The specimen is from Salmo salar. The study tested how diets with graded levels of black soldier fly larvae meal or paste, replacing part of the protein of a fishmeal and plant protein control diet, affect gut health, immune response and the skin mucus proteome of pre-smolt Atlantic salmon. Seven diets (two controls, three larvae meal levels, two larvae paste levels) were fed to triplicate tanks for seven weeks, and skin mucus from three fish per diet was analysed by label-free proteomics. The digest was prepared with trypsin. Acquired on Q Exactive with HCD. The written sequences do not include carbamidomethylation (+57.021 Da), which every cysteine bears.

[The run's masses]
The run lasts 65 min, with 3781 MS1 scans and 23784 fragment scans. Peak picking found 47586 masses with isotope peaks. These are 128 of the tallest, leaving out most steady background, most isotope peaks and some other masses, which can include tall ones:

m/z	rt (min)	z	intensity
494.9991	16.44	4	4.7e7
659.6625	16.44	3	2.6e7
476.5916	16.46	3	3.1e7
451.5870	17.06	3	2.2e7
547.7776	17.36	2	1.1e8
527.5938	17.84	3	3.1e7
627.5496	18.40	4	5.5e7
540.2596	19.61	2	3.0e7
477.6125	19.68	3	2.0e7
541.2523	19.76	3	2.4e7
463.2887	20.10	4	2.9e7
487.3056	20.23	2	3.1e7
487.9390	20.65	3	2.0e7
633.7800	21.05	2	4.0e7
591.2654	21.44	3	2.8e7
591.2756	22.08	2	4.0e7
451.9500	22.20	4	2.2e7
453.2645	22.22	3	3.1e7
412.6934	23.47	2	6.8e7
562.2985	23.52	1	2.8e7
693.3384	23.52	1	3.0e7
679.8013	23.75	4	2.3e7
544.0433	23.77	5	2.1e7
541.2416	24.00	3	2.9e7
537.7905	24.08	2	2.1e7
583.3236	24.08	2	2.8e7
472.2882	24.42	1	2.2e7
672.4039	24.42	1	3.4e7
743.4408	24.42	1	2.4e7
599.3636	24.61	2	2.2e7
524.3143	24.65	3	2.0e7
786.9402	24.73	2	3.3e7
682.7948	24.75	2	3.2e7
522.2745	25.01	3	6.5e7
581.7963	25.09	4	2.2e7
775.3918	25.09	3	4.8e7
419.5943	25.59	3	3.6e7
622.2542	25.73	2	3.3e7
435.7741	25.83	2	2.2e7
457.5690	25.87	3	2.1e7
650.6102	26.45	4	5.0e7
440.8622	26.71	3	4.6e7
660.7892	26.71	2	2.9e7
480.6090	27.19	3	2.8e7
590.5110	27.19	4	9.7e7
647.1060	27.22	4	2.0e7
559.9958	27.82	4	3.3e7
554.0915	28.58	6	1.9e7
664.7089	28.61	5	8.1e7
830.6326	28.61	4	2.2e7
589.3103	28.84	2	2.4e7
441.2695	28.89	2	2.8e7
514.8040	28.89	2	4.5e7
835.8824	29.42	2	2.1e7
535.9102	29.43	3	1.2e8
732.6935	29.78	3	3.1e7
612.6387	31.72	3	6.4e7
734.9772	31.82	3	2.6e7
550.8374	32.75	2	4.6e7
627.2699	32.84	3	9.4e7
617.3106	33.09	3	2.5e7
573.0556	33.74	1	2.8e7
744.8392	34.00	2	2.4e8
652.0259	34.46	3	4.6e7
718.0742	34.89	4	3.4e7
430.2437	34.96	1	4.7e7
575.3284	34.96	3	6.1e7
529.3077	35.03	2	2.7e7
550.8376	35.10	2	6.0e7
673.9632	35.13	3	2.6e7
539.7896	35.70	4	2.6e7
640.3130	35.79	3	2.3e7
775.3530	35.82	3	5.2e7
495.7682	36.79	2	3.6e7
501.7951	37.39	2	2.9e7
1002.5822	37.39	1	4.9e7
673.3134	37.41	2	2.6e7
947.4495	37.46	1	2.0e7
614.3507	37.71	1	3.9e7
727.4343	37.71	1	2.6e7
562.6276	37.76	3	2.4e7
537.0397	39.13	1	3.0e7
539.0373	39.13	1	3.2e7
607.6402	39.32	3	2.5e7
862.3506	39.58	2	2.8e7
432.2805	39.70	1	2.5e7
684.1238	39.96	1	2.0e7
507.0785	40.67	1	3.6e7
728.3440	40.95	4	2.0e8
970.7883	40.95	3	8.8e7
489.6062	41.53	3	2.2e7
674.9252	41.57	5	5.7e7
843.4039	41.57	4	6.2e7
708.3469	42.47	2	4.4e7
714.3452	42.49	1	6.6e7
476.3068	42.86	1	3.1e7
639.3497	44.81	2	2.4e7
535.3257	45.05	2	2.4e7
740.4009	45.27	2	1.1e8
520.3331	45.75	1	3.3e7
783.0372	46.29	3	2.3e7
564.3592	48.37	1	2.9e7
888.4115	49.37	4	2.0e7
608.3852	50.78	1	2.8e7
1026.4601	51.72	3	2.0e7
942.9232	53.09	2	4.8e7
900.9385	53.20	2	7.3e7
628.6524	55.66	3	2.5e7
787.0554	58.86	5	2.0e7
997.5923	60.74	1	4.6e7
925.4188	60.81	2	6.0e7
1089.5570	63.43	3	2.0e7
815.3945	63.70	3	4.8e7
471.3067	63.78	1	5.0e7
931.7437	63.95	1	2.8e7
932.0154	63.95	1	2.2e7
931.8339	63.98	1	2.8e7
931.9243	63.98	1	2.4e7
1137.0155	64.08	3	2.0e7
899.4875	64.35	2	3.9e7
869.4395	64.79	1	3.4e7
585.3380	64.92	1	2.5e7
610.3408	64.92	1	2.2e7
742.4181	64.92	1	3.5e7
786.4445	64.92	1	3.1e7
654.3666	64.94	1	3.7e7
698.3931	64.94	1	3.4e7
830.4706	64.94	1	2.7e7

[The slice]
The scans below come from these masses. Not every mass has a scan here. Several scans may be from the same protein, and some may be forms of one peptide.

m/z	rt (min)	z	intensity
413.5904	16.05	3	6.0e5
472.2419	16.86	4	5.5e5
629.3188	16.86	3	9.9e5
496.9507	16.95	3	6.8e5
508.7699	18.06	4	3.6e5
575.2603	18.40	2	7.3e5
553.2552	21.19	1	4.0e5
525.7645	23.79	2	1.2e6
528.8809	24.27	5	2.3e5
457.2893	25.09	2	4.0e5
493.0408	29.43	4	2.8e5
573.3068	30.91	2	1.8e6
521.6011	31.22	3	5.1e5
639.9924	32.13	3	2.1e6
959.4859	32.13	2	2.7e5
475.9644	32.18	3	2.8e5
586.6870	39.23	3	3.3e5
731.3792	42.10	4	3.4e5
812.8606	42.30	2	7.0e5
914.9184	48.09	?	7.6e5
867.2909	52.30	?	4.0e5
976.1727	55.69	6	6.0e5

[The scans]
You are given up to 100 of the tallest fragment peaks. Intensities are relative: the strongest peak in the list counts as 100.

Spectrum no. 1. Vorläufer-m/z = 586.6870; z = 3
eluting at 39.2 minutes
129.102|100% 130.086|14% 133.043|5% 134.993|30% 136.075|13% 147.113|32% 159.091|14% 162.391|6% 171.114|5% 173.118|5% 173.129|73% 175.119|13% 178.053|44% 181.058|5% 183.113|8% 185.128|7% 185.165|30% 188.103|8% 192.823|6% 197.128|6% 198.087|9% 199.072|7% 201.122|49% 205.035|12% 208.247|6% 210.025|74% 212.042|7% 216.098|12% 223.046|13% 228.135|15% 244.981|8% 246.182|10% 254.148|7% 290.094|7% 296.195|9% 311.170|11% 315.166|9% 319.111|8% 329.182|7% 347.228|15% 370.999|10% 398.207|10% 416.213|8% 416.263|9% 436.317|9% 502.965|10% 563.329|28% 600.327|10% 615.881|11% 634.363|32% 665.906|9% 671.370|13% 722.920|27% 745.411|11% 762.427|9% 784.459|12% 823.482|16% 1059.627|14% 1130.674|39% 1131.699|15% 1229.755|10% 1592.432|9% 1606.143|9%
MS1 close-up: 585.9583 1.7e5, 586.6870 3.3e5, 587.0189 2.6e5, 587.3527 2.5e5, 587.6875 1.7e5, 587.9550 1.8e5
Best match: ISLNTVASAKELAITVK - 90%
From: Complement C3 (LOC106595495, A0A1S3QRL5)
What each peak is: y1-H2O = 129.102, y1-NH3 = 130.086, y1 = 147.113, a2 = 173.129, b2-H2O = 183.113, b2 = 201.122, y2 = 246.182, b3-H2O = 296.195, internal LNT-H2O = 311.170, internal SLN = 315.166, internal LNT = 329.182, y3 = 347.228, internal SLNT = 416.213, y13++ = 665.906, y14++ = 722.920, y10 = 1059.627, y11 = 1130.674, y12 = 1229.755

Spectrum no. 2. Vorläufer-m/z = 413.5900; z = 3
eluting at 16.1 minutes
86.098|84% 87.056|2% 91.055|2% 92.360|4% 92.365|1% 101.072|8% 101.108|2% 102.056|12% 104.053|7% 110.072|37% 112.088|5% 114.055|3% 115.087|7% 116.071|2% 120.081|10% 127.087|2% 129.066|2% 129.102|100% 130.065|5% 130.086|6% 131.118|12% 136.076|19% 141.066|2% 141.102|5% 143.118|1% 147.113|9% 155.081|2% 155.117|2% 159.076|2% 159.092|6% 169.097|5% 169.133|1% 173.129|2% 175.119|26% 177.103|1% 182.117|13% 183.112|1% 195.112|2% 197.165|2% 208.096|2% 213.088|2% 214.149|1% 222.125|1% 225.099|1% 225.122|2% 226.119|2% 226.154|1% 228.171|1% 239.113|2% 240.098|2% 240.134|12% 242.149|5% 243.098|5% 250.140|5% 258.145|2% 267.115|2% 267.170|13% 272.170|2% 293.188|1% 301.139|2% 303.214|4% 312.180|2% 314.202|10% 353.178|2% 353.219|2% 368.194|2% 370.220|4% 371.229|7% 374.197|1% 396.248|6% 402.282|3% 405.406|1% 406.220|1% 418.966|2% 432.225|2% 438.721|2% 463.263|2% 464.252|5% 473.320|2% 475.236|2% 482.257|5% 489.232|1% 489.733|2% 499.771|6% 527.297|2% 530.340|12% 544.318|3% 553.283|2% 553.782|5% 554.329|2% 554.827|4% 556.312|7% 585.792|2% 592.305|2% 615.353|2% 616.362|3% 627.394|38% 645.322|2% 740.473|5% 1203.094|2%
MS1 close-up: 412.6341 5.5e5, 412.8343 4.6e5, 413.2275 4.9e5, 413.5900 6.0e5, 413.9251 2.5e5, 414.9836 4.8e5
Best match: LQEKLPGAVKR - 98%
From: Reticulon (rtn3, A0A1S3N6I0)
What each peak is: imm L/I = 86.098, imm Q = 101.072, imm K = 101.108, imm E = 102.056, imm R-NH3 = 112.088, y1 = 175.119, b2-NH3 = 225.122, internal PGA = 226.119, b2 = 242.149, y2 = 303.214, y6++ = 314.202, b3-H2O = 353.178, internal EKL-H2O = 353.219, internal EKL = 371.229, y3 = 402.282, y4 = 473.320, b4-NH3 = 482.257, y5 = 530.340, y10-NH3++ = 554.827, y6 = 627.394, y7 = 740.473

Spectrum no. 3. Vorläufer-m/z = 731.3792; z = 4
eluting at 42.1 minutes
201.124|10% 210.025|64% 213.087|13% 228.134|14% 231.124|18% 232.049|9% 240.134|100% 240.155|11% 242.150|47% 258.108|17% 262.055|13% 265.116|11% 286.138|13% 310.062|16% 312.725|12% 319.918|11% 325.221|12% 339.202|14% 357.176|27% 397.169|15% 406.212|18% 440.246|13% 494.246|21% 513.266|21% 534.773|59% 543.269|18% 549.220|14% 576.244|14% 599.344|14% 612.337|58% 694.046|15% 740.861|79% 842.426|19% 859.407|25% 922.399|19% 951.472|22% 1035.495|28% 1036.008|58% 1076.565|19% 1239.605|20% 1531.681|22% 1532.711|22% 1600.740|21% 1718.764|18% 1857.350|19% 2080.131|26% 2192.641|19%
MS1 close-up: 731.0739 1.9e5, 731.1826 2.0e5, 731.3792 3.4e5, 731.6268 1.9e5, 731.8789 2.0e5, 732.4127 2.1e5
Best match: VQEVGVLQPAAISVYEYYNQKHCVK - 90%
From: Complement C3 (LOC106595495, A0A1S3QRL5)
What each peak is: b2 = 228.134, internal PAA = 240.134, internal EVG = 286.138, internal LQP = 339.202, b3 = 357.176, y3 = 406.212, b5 = 513.266, y4 = 543.269, b6 = 612.337, y13++ = 859.407, y15++ = 951.472, y17++ = 1035.495, y9 = 1239.605, y11 = 1531.681

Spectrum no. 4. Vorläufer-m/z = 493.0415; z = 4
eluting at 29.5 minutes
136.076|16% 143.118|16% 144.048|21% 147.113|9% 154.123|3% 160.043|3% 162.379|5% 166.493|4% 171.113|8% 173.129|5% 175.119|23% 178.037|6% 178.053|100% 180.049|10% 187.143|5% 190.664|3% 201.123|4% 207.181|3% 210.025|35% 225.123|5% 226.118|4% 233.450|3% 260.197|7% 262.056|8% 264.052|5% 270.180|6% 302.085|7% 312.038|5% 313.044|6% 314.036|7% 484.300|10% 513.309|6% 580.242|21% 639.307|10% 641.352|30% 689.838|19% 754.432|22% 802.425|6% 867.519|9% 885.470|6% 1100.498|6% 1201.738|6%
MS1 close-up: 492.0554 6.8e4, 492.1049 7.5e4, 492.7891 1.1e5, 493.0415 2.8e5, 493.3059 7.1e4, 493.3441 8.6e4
Best match: VGLVAVDKGVYILNSKHR picked at isotope +1 - 85%
From: Complement C3 (LOC106595495, A0A1S3QRL5)
What each peak is: imm Y = 136.076, y1 = 175.119, b3 = 270.180, y5 = 641.352, y6 = 754.432, y7 = 867.519

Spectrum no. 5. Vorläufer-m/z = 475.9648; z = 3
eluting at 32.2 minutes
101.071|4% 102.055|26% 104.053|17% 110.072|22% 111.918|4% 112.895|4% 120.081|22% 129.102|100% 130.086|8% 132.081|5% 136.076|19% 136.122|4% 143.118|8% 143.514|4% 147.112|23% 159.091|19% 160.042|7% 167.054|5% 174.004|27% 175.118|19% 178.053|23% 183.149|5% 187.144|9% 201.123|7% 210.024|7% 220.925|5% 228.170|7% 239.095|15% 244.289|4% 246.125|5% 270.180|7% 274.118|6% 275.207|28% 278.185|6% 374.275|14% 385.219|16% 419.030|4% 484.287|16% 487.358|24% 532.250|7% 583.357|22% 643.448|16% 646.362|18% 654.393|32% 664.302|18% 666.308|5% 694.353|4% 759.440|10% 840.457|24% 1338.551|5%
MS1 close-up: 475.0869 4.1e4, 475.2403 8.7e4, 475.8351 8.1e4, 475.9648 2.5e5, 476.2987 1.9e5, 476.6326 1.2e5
Best match: DLRVVAEGVLVKK - 99%
From: Complement C3 (LOC106595495, A0A1S3QRL5)
What each peak is: imm E = 102.055, y1-H2O = 129.102, y1-NH3 = 130.086, y1 = 147.112, a2 = 201.123, internal VVA = 270.180, y2 = 275.207, y3 = 374.275, b3 = 385.219, b4 = 484.287, y4 = 487.358, b5 = 583.357, y6 = 643.448, b6 = 654.393, b8 = 840.457

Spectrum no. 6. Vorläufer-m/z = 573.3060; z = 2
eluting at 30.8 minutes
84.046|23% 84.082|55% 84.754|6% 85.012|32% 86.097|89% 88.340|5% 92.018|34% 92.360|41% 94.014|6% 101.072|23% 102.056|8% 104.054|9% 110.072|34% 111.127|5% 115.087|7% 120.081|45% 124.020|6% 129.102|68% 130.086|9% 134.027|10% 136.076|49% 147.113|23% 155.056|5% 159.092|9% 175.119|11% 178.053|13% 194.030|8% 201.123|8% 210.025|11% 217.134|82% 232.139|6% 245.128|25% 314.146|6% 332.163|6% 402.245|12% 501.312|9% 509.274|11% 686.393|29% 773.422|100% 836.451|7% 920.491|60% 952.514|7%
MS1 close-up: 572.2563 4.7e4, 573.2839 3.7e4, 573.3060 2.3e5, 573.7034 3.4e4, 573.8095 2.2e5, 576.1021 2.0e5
Best match: GAPFSGQVGLGR - 99%
From: peptidylprolyl isomerase (LOC106601011, A0A1S3R9A4)
What each peak is: imm L/I = 86.097, a2 = 101.072, imm F = 120.081, y1 = 175.119, y2 = 232.139, y4 = 402.245, y5 = 501.312, y10++ = 509.274, y7 = 686.393, y8 = 773.422, y9 = 920.491

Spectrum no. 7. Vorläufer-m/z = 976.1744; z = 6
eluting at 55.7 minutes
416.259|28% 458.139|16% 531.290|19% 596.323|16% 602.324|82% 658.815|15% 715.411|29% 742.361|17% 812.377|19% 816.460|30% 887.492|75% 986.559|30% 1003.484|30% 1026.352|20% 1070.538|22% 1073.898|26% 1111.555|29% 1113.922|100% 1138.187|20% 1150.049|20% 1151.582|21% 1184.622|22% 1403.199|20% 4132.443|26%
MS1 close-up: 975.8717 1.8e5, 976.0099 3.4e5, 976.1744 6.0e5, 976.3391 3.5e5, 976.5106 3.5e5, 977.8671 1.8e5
Best match: unassigned

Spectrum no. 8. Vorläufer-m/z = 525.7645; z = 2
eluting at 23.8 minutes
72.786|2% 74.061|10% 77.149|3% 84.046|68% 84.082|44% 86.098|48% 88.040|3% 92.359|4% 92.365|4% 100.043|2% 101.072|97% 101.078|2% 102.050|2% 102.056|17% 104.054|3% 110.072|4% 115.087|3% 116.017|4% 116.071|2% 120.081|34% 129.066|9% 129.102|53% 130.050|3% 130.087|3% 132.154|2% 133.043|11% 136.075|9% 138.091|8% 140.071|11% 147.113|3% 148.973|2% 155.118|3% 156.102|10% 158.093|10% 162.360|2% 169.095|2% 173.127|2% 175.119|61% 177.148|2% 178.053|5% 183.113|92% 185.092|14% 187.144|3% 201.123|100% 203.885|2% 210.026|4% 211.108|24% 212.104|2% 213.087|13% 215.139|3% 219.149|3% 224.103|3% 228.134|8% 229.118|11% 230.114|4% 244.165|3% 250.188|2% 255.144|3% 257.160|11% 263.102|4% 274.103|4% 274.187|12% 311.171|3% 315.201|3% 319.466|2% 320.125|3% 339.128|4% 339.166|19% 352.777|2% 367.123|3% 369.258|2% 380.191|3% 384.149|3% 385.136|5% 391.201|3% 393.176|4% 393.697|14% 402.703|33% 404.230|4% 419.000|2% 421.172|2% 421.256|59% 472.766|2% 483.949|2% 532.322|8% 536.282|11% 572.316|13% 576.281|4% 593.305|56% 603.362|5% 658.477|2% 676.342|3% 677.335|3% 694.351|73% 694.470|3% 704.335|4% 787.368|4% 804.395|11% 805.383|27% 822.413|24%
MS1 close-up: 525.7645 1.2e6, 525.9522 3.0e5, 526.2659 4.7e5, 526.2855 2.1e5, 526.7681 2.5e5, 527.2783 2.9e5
Best match: EVQTGDFVR - 99%
From: peptidylprolyl isomerase (LOC106601011, A0A1S3R9A4)
What each peak is: imm T = 74.061, imm E-H2O = 84.046, imm D = 88.040, imm Q = 101.072, a1 = 102.056, imm F = 120.081, y1-NH3 = 158.093, y1 = 175.119, a2 = 201.123, b2-H2O = 211.108, internal QT-H2O = 212.104, internal VQ = 228.134, b2 = 229.118, internal QT = 230.114, y2-NH3 = 257.160, internal DF = 263.102, internal TGD = 274.103, y2 = 274.187, internal GDF = 320.125, b3-H2O = 339.166, y7-H2O++ = 402.703, y3-NH3 = 404.230, internal TGDF = 421.172, y3 = 421.256, y4 = 536.282, y5-NH3 = 576.281, y5 = 593.305, y6-H2O = 676.342, y6 = 694.351, y7-H2O = 804.395, y7-NH3 = 805.383, y7 = 822.413
Probable co-eluting peptide: RVLYACQLTAQPR, 3+, precursor 525.95. Ions: b3 = 369.258, b4 = 532.322, y5 = 572.316, b5 = 603.362

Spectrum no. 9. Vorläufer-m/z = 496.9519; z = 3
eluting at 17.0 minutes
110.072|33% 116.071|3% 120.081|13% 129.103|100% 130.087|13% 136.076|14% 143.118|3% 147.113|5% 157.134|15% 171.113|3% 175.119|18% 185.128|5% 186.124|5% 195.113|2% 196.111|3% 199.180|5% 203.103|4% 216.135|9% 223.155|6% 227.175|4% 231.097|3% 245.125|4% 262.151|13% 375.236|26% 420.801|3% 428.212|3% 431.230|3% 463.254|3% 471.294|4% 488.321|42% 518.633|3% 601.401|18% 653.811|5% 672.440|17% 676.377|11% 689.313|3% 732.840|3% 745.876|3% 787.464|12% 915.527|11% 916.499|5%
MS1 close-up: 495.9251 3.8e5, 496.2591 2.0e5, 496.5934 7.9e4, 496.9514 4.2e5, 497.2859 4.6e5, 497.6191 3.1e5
Best match: KTESKQDALLLSR - 99%
From: Complement C3 (LOC106595495, A0A1S3QRL5)
What each peak is: y1 = 175.119, y2-NH3 = 245.125, y2 = 262.151, y3 = 375.236, b4-H2O = 428.212, y4-NH3 = 471.294, y4 = 488.321, y5 = 601.401, y6 = 672.440, y7 = 787.464, y8 = 915.527

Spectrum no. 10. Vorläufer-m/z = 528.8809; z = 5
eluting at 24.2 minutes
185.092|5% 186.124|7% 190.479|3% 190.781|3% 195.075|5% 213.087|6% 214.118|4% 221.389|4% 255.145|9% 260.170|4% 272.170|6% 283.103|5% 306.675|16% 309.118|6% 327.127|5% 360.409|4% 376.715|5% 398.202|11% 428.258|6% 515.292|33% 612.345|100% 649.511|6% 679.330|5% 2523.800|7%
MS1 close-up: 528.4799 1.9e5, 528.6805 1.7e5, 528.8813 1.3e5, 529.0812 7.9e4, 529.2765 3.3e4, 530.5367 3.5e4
Best match: ETNVLLNPAKHGGEQTSHIPSGVPR picked at isotope +2 - 60%
From: Complement C3 (LOC106595495, A0A1S3QRL5), if the peptide is right
What each peak is: internal PS = 185.092, y3++ = 186.124, b2-H2O = 213.087, internal NV = 214.118, y2-NH3 = 255.145, y2 = 272.170, y6++ = 306.675, b3-H2O = 327.127, y4 = 428.258, y5 = 515.292, y6 = 612.345

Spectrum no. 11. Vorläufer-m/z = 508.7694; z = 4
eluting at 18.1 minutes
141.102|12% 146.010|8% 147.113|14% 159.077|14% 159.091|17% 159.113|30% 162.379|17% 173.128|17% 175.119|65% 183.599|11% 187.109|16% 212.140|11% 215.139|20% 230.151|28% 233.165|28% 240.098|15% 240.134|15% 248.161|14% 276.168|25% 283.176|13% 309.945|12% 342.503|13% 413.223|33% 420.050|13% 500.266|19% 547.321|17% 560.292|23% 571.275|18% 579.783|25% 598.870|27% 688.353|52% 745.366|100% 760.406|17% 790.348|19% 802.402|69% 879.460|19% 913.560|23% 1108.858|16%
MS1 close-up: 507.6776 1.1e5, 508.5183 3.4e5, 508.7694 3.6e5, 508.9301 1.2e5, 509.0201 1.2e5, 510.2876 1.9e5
Best match: ASVTKWSINNKNQFHTR picked at isotope +1 - 99%
From: Complement C3 (LOC106595495, A0A1S3QRL5)
What each peak is: b2 = 159.077, imm W = 159.091, internal SV-CO = 159.113, y1 = 175.119, internal SV = 187.109, a3 = 230.151, b3-H2O = 240.134, y2 = 276.168, y3 = 413.223, y4 = 560.292, y9-NH3++ = 571.275, y9++ = 579.783, y5 = 688.353, b7 = 760.406, y6 = 802.402

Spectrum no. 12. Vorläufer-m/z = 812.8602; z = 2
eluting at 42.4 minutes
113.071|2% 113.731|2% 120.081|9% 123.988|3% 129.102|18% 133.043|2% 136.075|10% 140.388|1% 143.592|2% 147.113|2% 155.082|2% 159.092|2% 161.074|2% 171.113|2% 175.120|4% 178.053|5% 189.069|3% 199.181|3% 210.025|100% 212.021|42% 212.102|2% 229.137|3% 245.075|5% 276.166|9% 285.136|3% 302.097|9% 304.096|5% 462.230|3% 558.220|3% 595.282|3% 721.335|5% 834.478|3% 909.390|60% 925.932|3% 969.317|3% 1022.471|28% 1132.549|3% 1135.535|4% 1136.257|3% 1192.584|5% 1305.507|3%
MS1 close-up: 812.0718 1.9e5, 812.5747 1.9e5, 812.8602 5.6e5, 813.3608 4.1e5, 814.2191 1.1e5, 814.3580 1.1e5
Best match: GMDEGLIGMCVGETR - 70%; alternatively GMDEGILGMCVGETR - 25%
From: peptidylprolyl isomerase (LOC106601011, A0A1S3R9A4)
What each peak is under the best match: imm C(cam) = 133.043, a2 = 161.074, y1 = 175.120, b2 = 189.069, y2 = 276.166, internal DEG = 302.097, b3 = 304.096, y4 = 462.230, y6 = 721.335, y8 = 909.390, y9 = 1022.471, y11 = 1192.584

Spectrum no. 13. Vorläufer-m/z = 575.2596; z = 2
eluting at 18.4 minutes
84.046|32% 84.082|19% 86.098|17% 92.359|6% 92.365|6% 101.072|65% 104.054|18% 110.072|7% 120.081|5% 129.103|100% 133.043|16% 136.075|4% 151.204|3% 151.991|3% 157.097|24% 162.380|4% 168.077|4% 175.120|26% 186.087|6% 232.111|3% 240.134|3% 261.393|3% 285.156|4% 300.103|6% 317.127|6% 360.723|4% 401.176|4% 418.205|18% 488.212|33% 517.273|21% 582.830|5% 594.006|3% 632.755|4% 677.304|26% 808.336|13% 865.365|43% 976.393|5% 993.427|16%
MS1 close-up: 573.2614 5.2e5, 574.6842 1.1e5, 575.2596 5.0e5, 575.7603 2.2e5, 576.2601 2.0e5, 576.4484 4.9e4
Best match: GVQGMCVNER - 99%
From: peptidylprolyl isomerase (LOC106601011, A0A1S3R9A4)
What each peak is: imm E-H2O = 84.046, imm Q = 101.072, imm M = 104.054, a2 = 129.103, imm C(cam) = 133.043, b2 = 157.097, y1 = 175.120, internal QG = 186.087, b3 = 285.156, internal QGM = 317.127, y3-NH3 = 401.176, y3 = 418.205, y8-H2O++ = 488.212, y4 = 517.273, y5 = 677.304, y7 = 865.365, y8-NH3 = 976.393, y8 = 993.427

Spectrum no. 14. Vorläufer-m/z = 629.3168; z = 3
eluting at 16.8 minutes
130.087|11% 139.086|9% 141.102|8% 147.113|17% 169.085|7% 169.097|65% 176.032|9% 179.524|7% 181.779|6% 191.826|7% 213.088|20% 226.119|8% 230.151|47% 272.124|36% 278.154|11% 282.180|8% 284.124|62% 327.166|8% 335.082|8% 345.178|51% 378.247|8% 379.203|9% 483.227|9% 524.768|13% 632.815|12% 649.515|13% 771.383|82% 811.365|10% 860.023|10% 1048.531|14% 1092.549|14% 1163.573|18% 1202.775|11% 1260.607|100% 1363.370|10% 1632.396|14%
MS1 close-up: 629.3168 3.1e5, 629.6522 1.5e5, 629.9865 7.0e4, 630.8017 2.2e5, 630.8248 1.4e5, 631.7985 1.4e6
Best match: TKDPAIPDNRQAEATMK - 90%
From: Complement C3 (LOC106595495, A0A1S3QRL5)
What each peak is: y1-NH3 = 130.087, internal PA-CO = 141.102, y1 = 147.113, internal PA = 169.097, internal DP = 213.088, b2 = 230.151, internal AEA = 272.124, y2 = 278.154, internal PAI = 282.180, internal DPA = 284.124, b3-H2O = 327.166, b3 = 345.178, y3 = 379.203, y9++ = 524.768, y14++ = 771.383, y9 = 1048.531, y11 = 1260.607

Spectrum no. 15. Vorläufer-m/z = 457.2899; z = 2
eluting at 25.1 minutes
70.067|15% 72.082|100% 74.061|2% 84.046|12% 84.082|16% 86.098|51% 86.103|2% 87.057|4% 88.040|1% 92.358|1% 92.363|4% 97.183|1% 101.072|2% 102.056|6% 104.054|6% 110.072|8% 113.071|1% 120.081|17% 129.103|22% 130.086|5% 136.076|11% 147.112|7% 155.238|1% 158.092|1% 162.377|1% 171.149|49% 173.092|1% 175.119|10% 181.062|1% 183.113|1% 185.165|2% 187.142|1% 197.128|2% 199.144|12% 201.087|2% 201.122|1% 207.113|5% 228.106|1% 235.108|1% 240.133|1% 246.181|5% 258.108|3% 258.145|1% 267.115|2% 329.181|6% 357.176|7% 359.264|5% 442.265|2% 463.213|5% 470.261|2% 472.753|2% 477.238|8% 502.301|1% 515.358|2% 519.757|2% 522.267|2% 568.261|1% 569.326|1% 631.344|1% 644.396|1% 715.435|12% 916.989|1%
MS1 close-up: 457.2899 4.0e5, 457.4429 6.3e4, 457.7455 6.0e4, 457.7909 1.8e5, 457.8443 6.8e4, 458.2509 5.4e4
Best match: VVAEGVLVK - 99%
From: Complement C3 (LOC106595495, A0A1S3QRL5)
What each peak is: imm V = 72.082, imm K-NH3 = 84.082, imm L/I = 86.098, imm E = 102.056, y1-H2O = 129.103, y1-NH3 = 130.086, y1 = 147.112, a2 = 171.149, internal AE-CO = 173.092, b2 = 199.144, internal AE = 201.087, y2 = 246.181, internal AEG = 258.108, internal VAEG = 357.176, y3 = 359.264, y5 = 515.358, y6 = 644.396, y7 = 715.435

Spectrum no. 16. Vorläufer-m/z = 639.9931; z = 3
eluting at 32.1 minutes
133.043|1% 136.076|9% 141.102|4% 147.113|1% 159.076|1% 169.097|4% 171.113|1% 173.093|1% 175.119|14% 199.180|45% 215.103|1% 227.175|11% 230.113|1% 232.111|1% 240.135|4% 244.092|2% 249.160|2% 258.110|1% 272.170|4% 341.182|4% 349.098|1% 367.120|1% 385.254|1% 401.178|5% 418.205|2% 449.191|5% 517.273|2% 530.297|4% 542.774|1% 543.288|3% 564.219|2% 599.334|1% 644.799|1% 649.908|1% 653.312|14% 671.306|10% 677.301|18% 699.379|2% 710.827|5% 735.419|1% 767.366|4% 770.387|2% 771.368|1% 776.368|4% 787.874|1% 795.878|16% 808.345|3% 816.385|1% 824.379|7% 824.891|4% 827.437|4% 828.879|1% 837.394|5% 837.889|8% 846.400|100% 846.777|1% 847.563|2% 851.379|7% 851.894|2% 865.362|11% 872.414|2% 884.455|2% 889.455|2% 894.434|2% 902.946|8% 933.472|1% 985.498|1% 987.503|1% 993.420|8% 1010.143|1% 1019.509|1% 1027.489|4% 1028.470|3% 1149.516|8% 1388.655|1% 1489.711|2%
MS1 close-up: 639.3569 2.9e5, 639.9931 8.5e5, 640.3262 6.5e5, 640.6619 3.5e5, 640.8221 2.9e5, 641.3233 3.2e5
Compared with scan 13, this peptide measures about 768.45 Da heavier. Shared peaks include scan 13's y1, y3, y4, y5, y7 and y8.
Best match: LITGLDRGVQGMCVNER - 99%
From: peptidylprolyl isomerase (LOC106601011, A0A1S3R9A4)
What each peak is: imm C(cam) = 133.043, internal TG = 159.076, internal GL = 171.113, y1 = 175.119, a2 = 199.180, b2 = 227.175, internal NE = 244.092, internal GMC = 349.098, y3-NH3 = 401.178, y3 = 418.205, y4 = 517.273, y11-NH3++ = 644.799, y11++ = 653.312, y5 = 677.301, y12++ = 710.827, y13++ = 767.366, y14++ = 795.878, y6 = 808.345, y15-H2O++ = 837.394, y15-NH3++ = 837.889, y15++ = 846.400, y7 = 865.362, y16-NH3++ = 894.434, y16++ = 902.946, y8 = 993.420, y10 = 1149.516

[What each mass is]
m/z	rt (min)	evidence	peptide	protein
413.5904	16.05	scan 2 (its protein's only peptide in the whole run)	LQEKLPGAVKR	rtn3 (rests on one peptide)
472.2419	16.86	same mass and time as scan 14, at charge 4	TKDPAIPDNRQAEATMK	Complement C3 (A0A1S3QRL5)
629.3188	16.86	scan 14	TKDPAIPDNRQAEATMK	Complement C3 (A0A1S3QRL5)
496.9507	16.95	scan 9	KTESKQDALLLSR	Complement C3 (A0A1S3QRL5)
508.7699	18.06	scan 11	ASVTKWSINNKNQFHTR picked at isotope +1	Complement C3 (A0A1S3QRL5)
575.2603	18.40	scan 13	GVQGMCVNER	peptidylprolyl isomerase (A0A1S3R9A4)
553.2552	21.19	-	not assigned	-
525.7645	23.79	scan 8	EVQTGDFVR	peptidylprolyl isomerase (A0A1S3R9A4)
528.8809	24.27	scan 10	ETNVLLNPAKHGGEQTSHIPSGVPR picked at isotope +2 (uncertain)	Complement C3 (A0A1S3QRL5), if the peptide is right
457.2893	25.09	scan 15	VVAEGVLVK	Complement C3 (A0A1S3QRL5)
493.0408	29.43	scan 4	VGLVAVDKGVYILNSKHR picked at isotope +1	Complement C3 (A0A1S3QRL5)
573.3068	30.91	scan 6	GAPFSGQVGLGR	peptidylprolyl isomerase (A0A1S3R9A4)
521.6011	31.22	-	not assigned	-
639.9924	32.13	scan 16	LITGLDRGVQGMCVNER	peptidylprolyl isomerase (A0A1S3R9A4)
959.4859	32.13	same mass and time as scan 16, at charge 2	LITGLDRGVQGMCVNER	peptidylprolyl isomerase (A0A1S3R9A4)
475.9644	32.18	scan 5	DLRVVAEGVLVKK	Complement C3 (A0A1S3QRL5)
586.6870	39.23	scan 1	ISLNTVASAKELAITVK	Complement C3 (A0A1S3QRL5)
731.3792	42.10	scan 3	VQEVGVLQPAAISVYEYYNQKHCVK	Complement C3 (A0A1S3QRL5)
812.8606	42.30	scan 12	GMDEGLIGMCVGETR (I or L uncertain)	peptidylprolyl isomerase (A0A1S3R9A4)
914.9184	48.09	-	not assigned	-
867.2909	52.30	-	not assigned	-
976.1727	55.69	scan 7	not assigned	-

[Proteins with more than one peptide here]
- Scans 1, 3, 4, 5, 9, 11, 14 and 15: 8 peptides of Complement C3 (LOC106595495, A0A1S3QRL5). These scans cover residues 421-454, 594-611, 735-747, 932-944, 1303-1319 and 1466-1490 of its 1664 residues. Scan 10 may belong here too.
- Scans 6, 8, 12, 13 and 16: 5 peptides of peptidylprolyl isomerase (LOC106601011, A0A1S3R9A4). These scans cover residues 41-49, 69-97 and 196-210 of its 565 residues.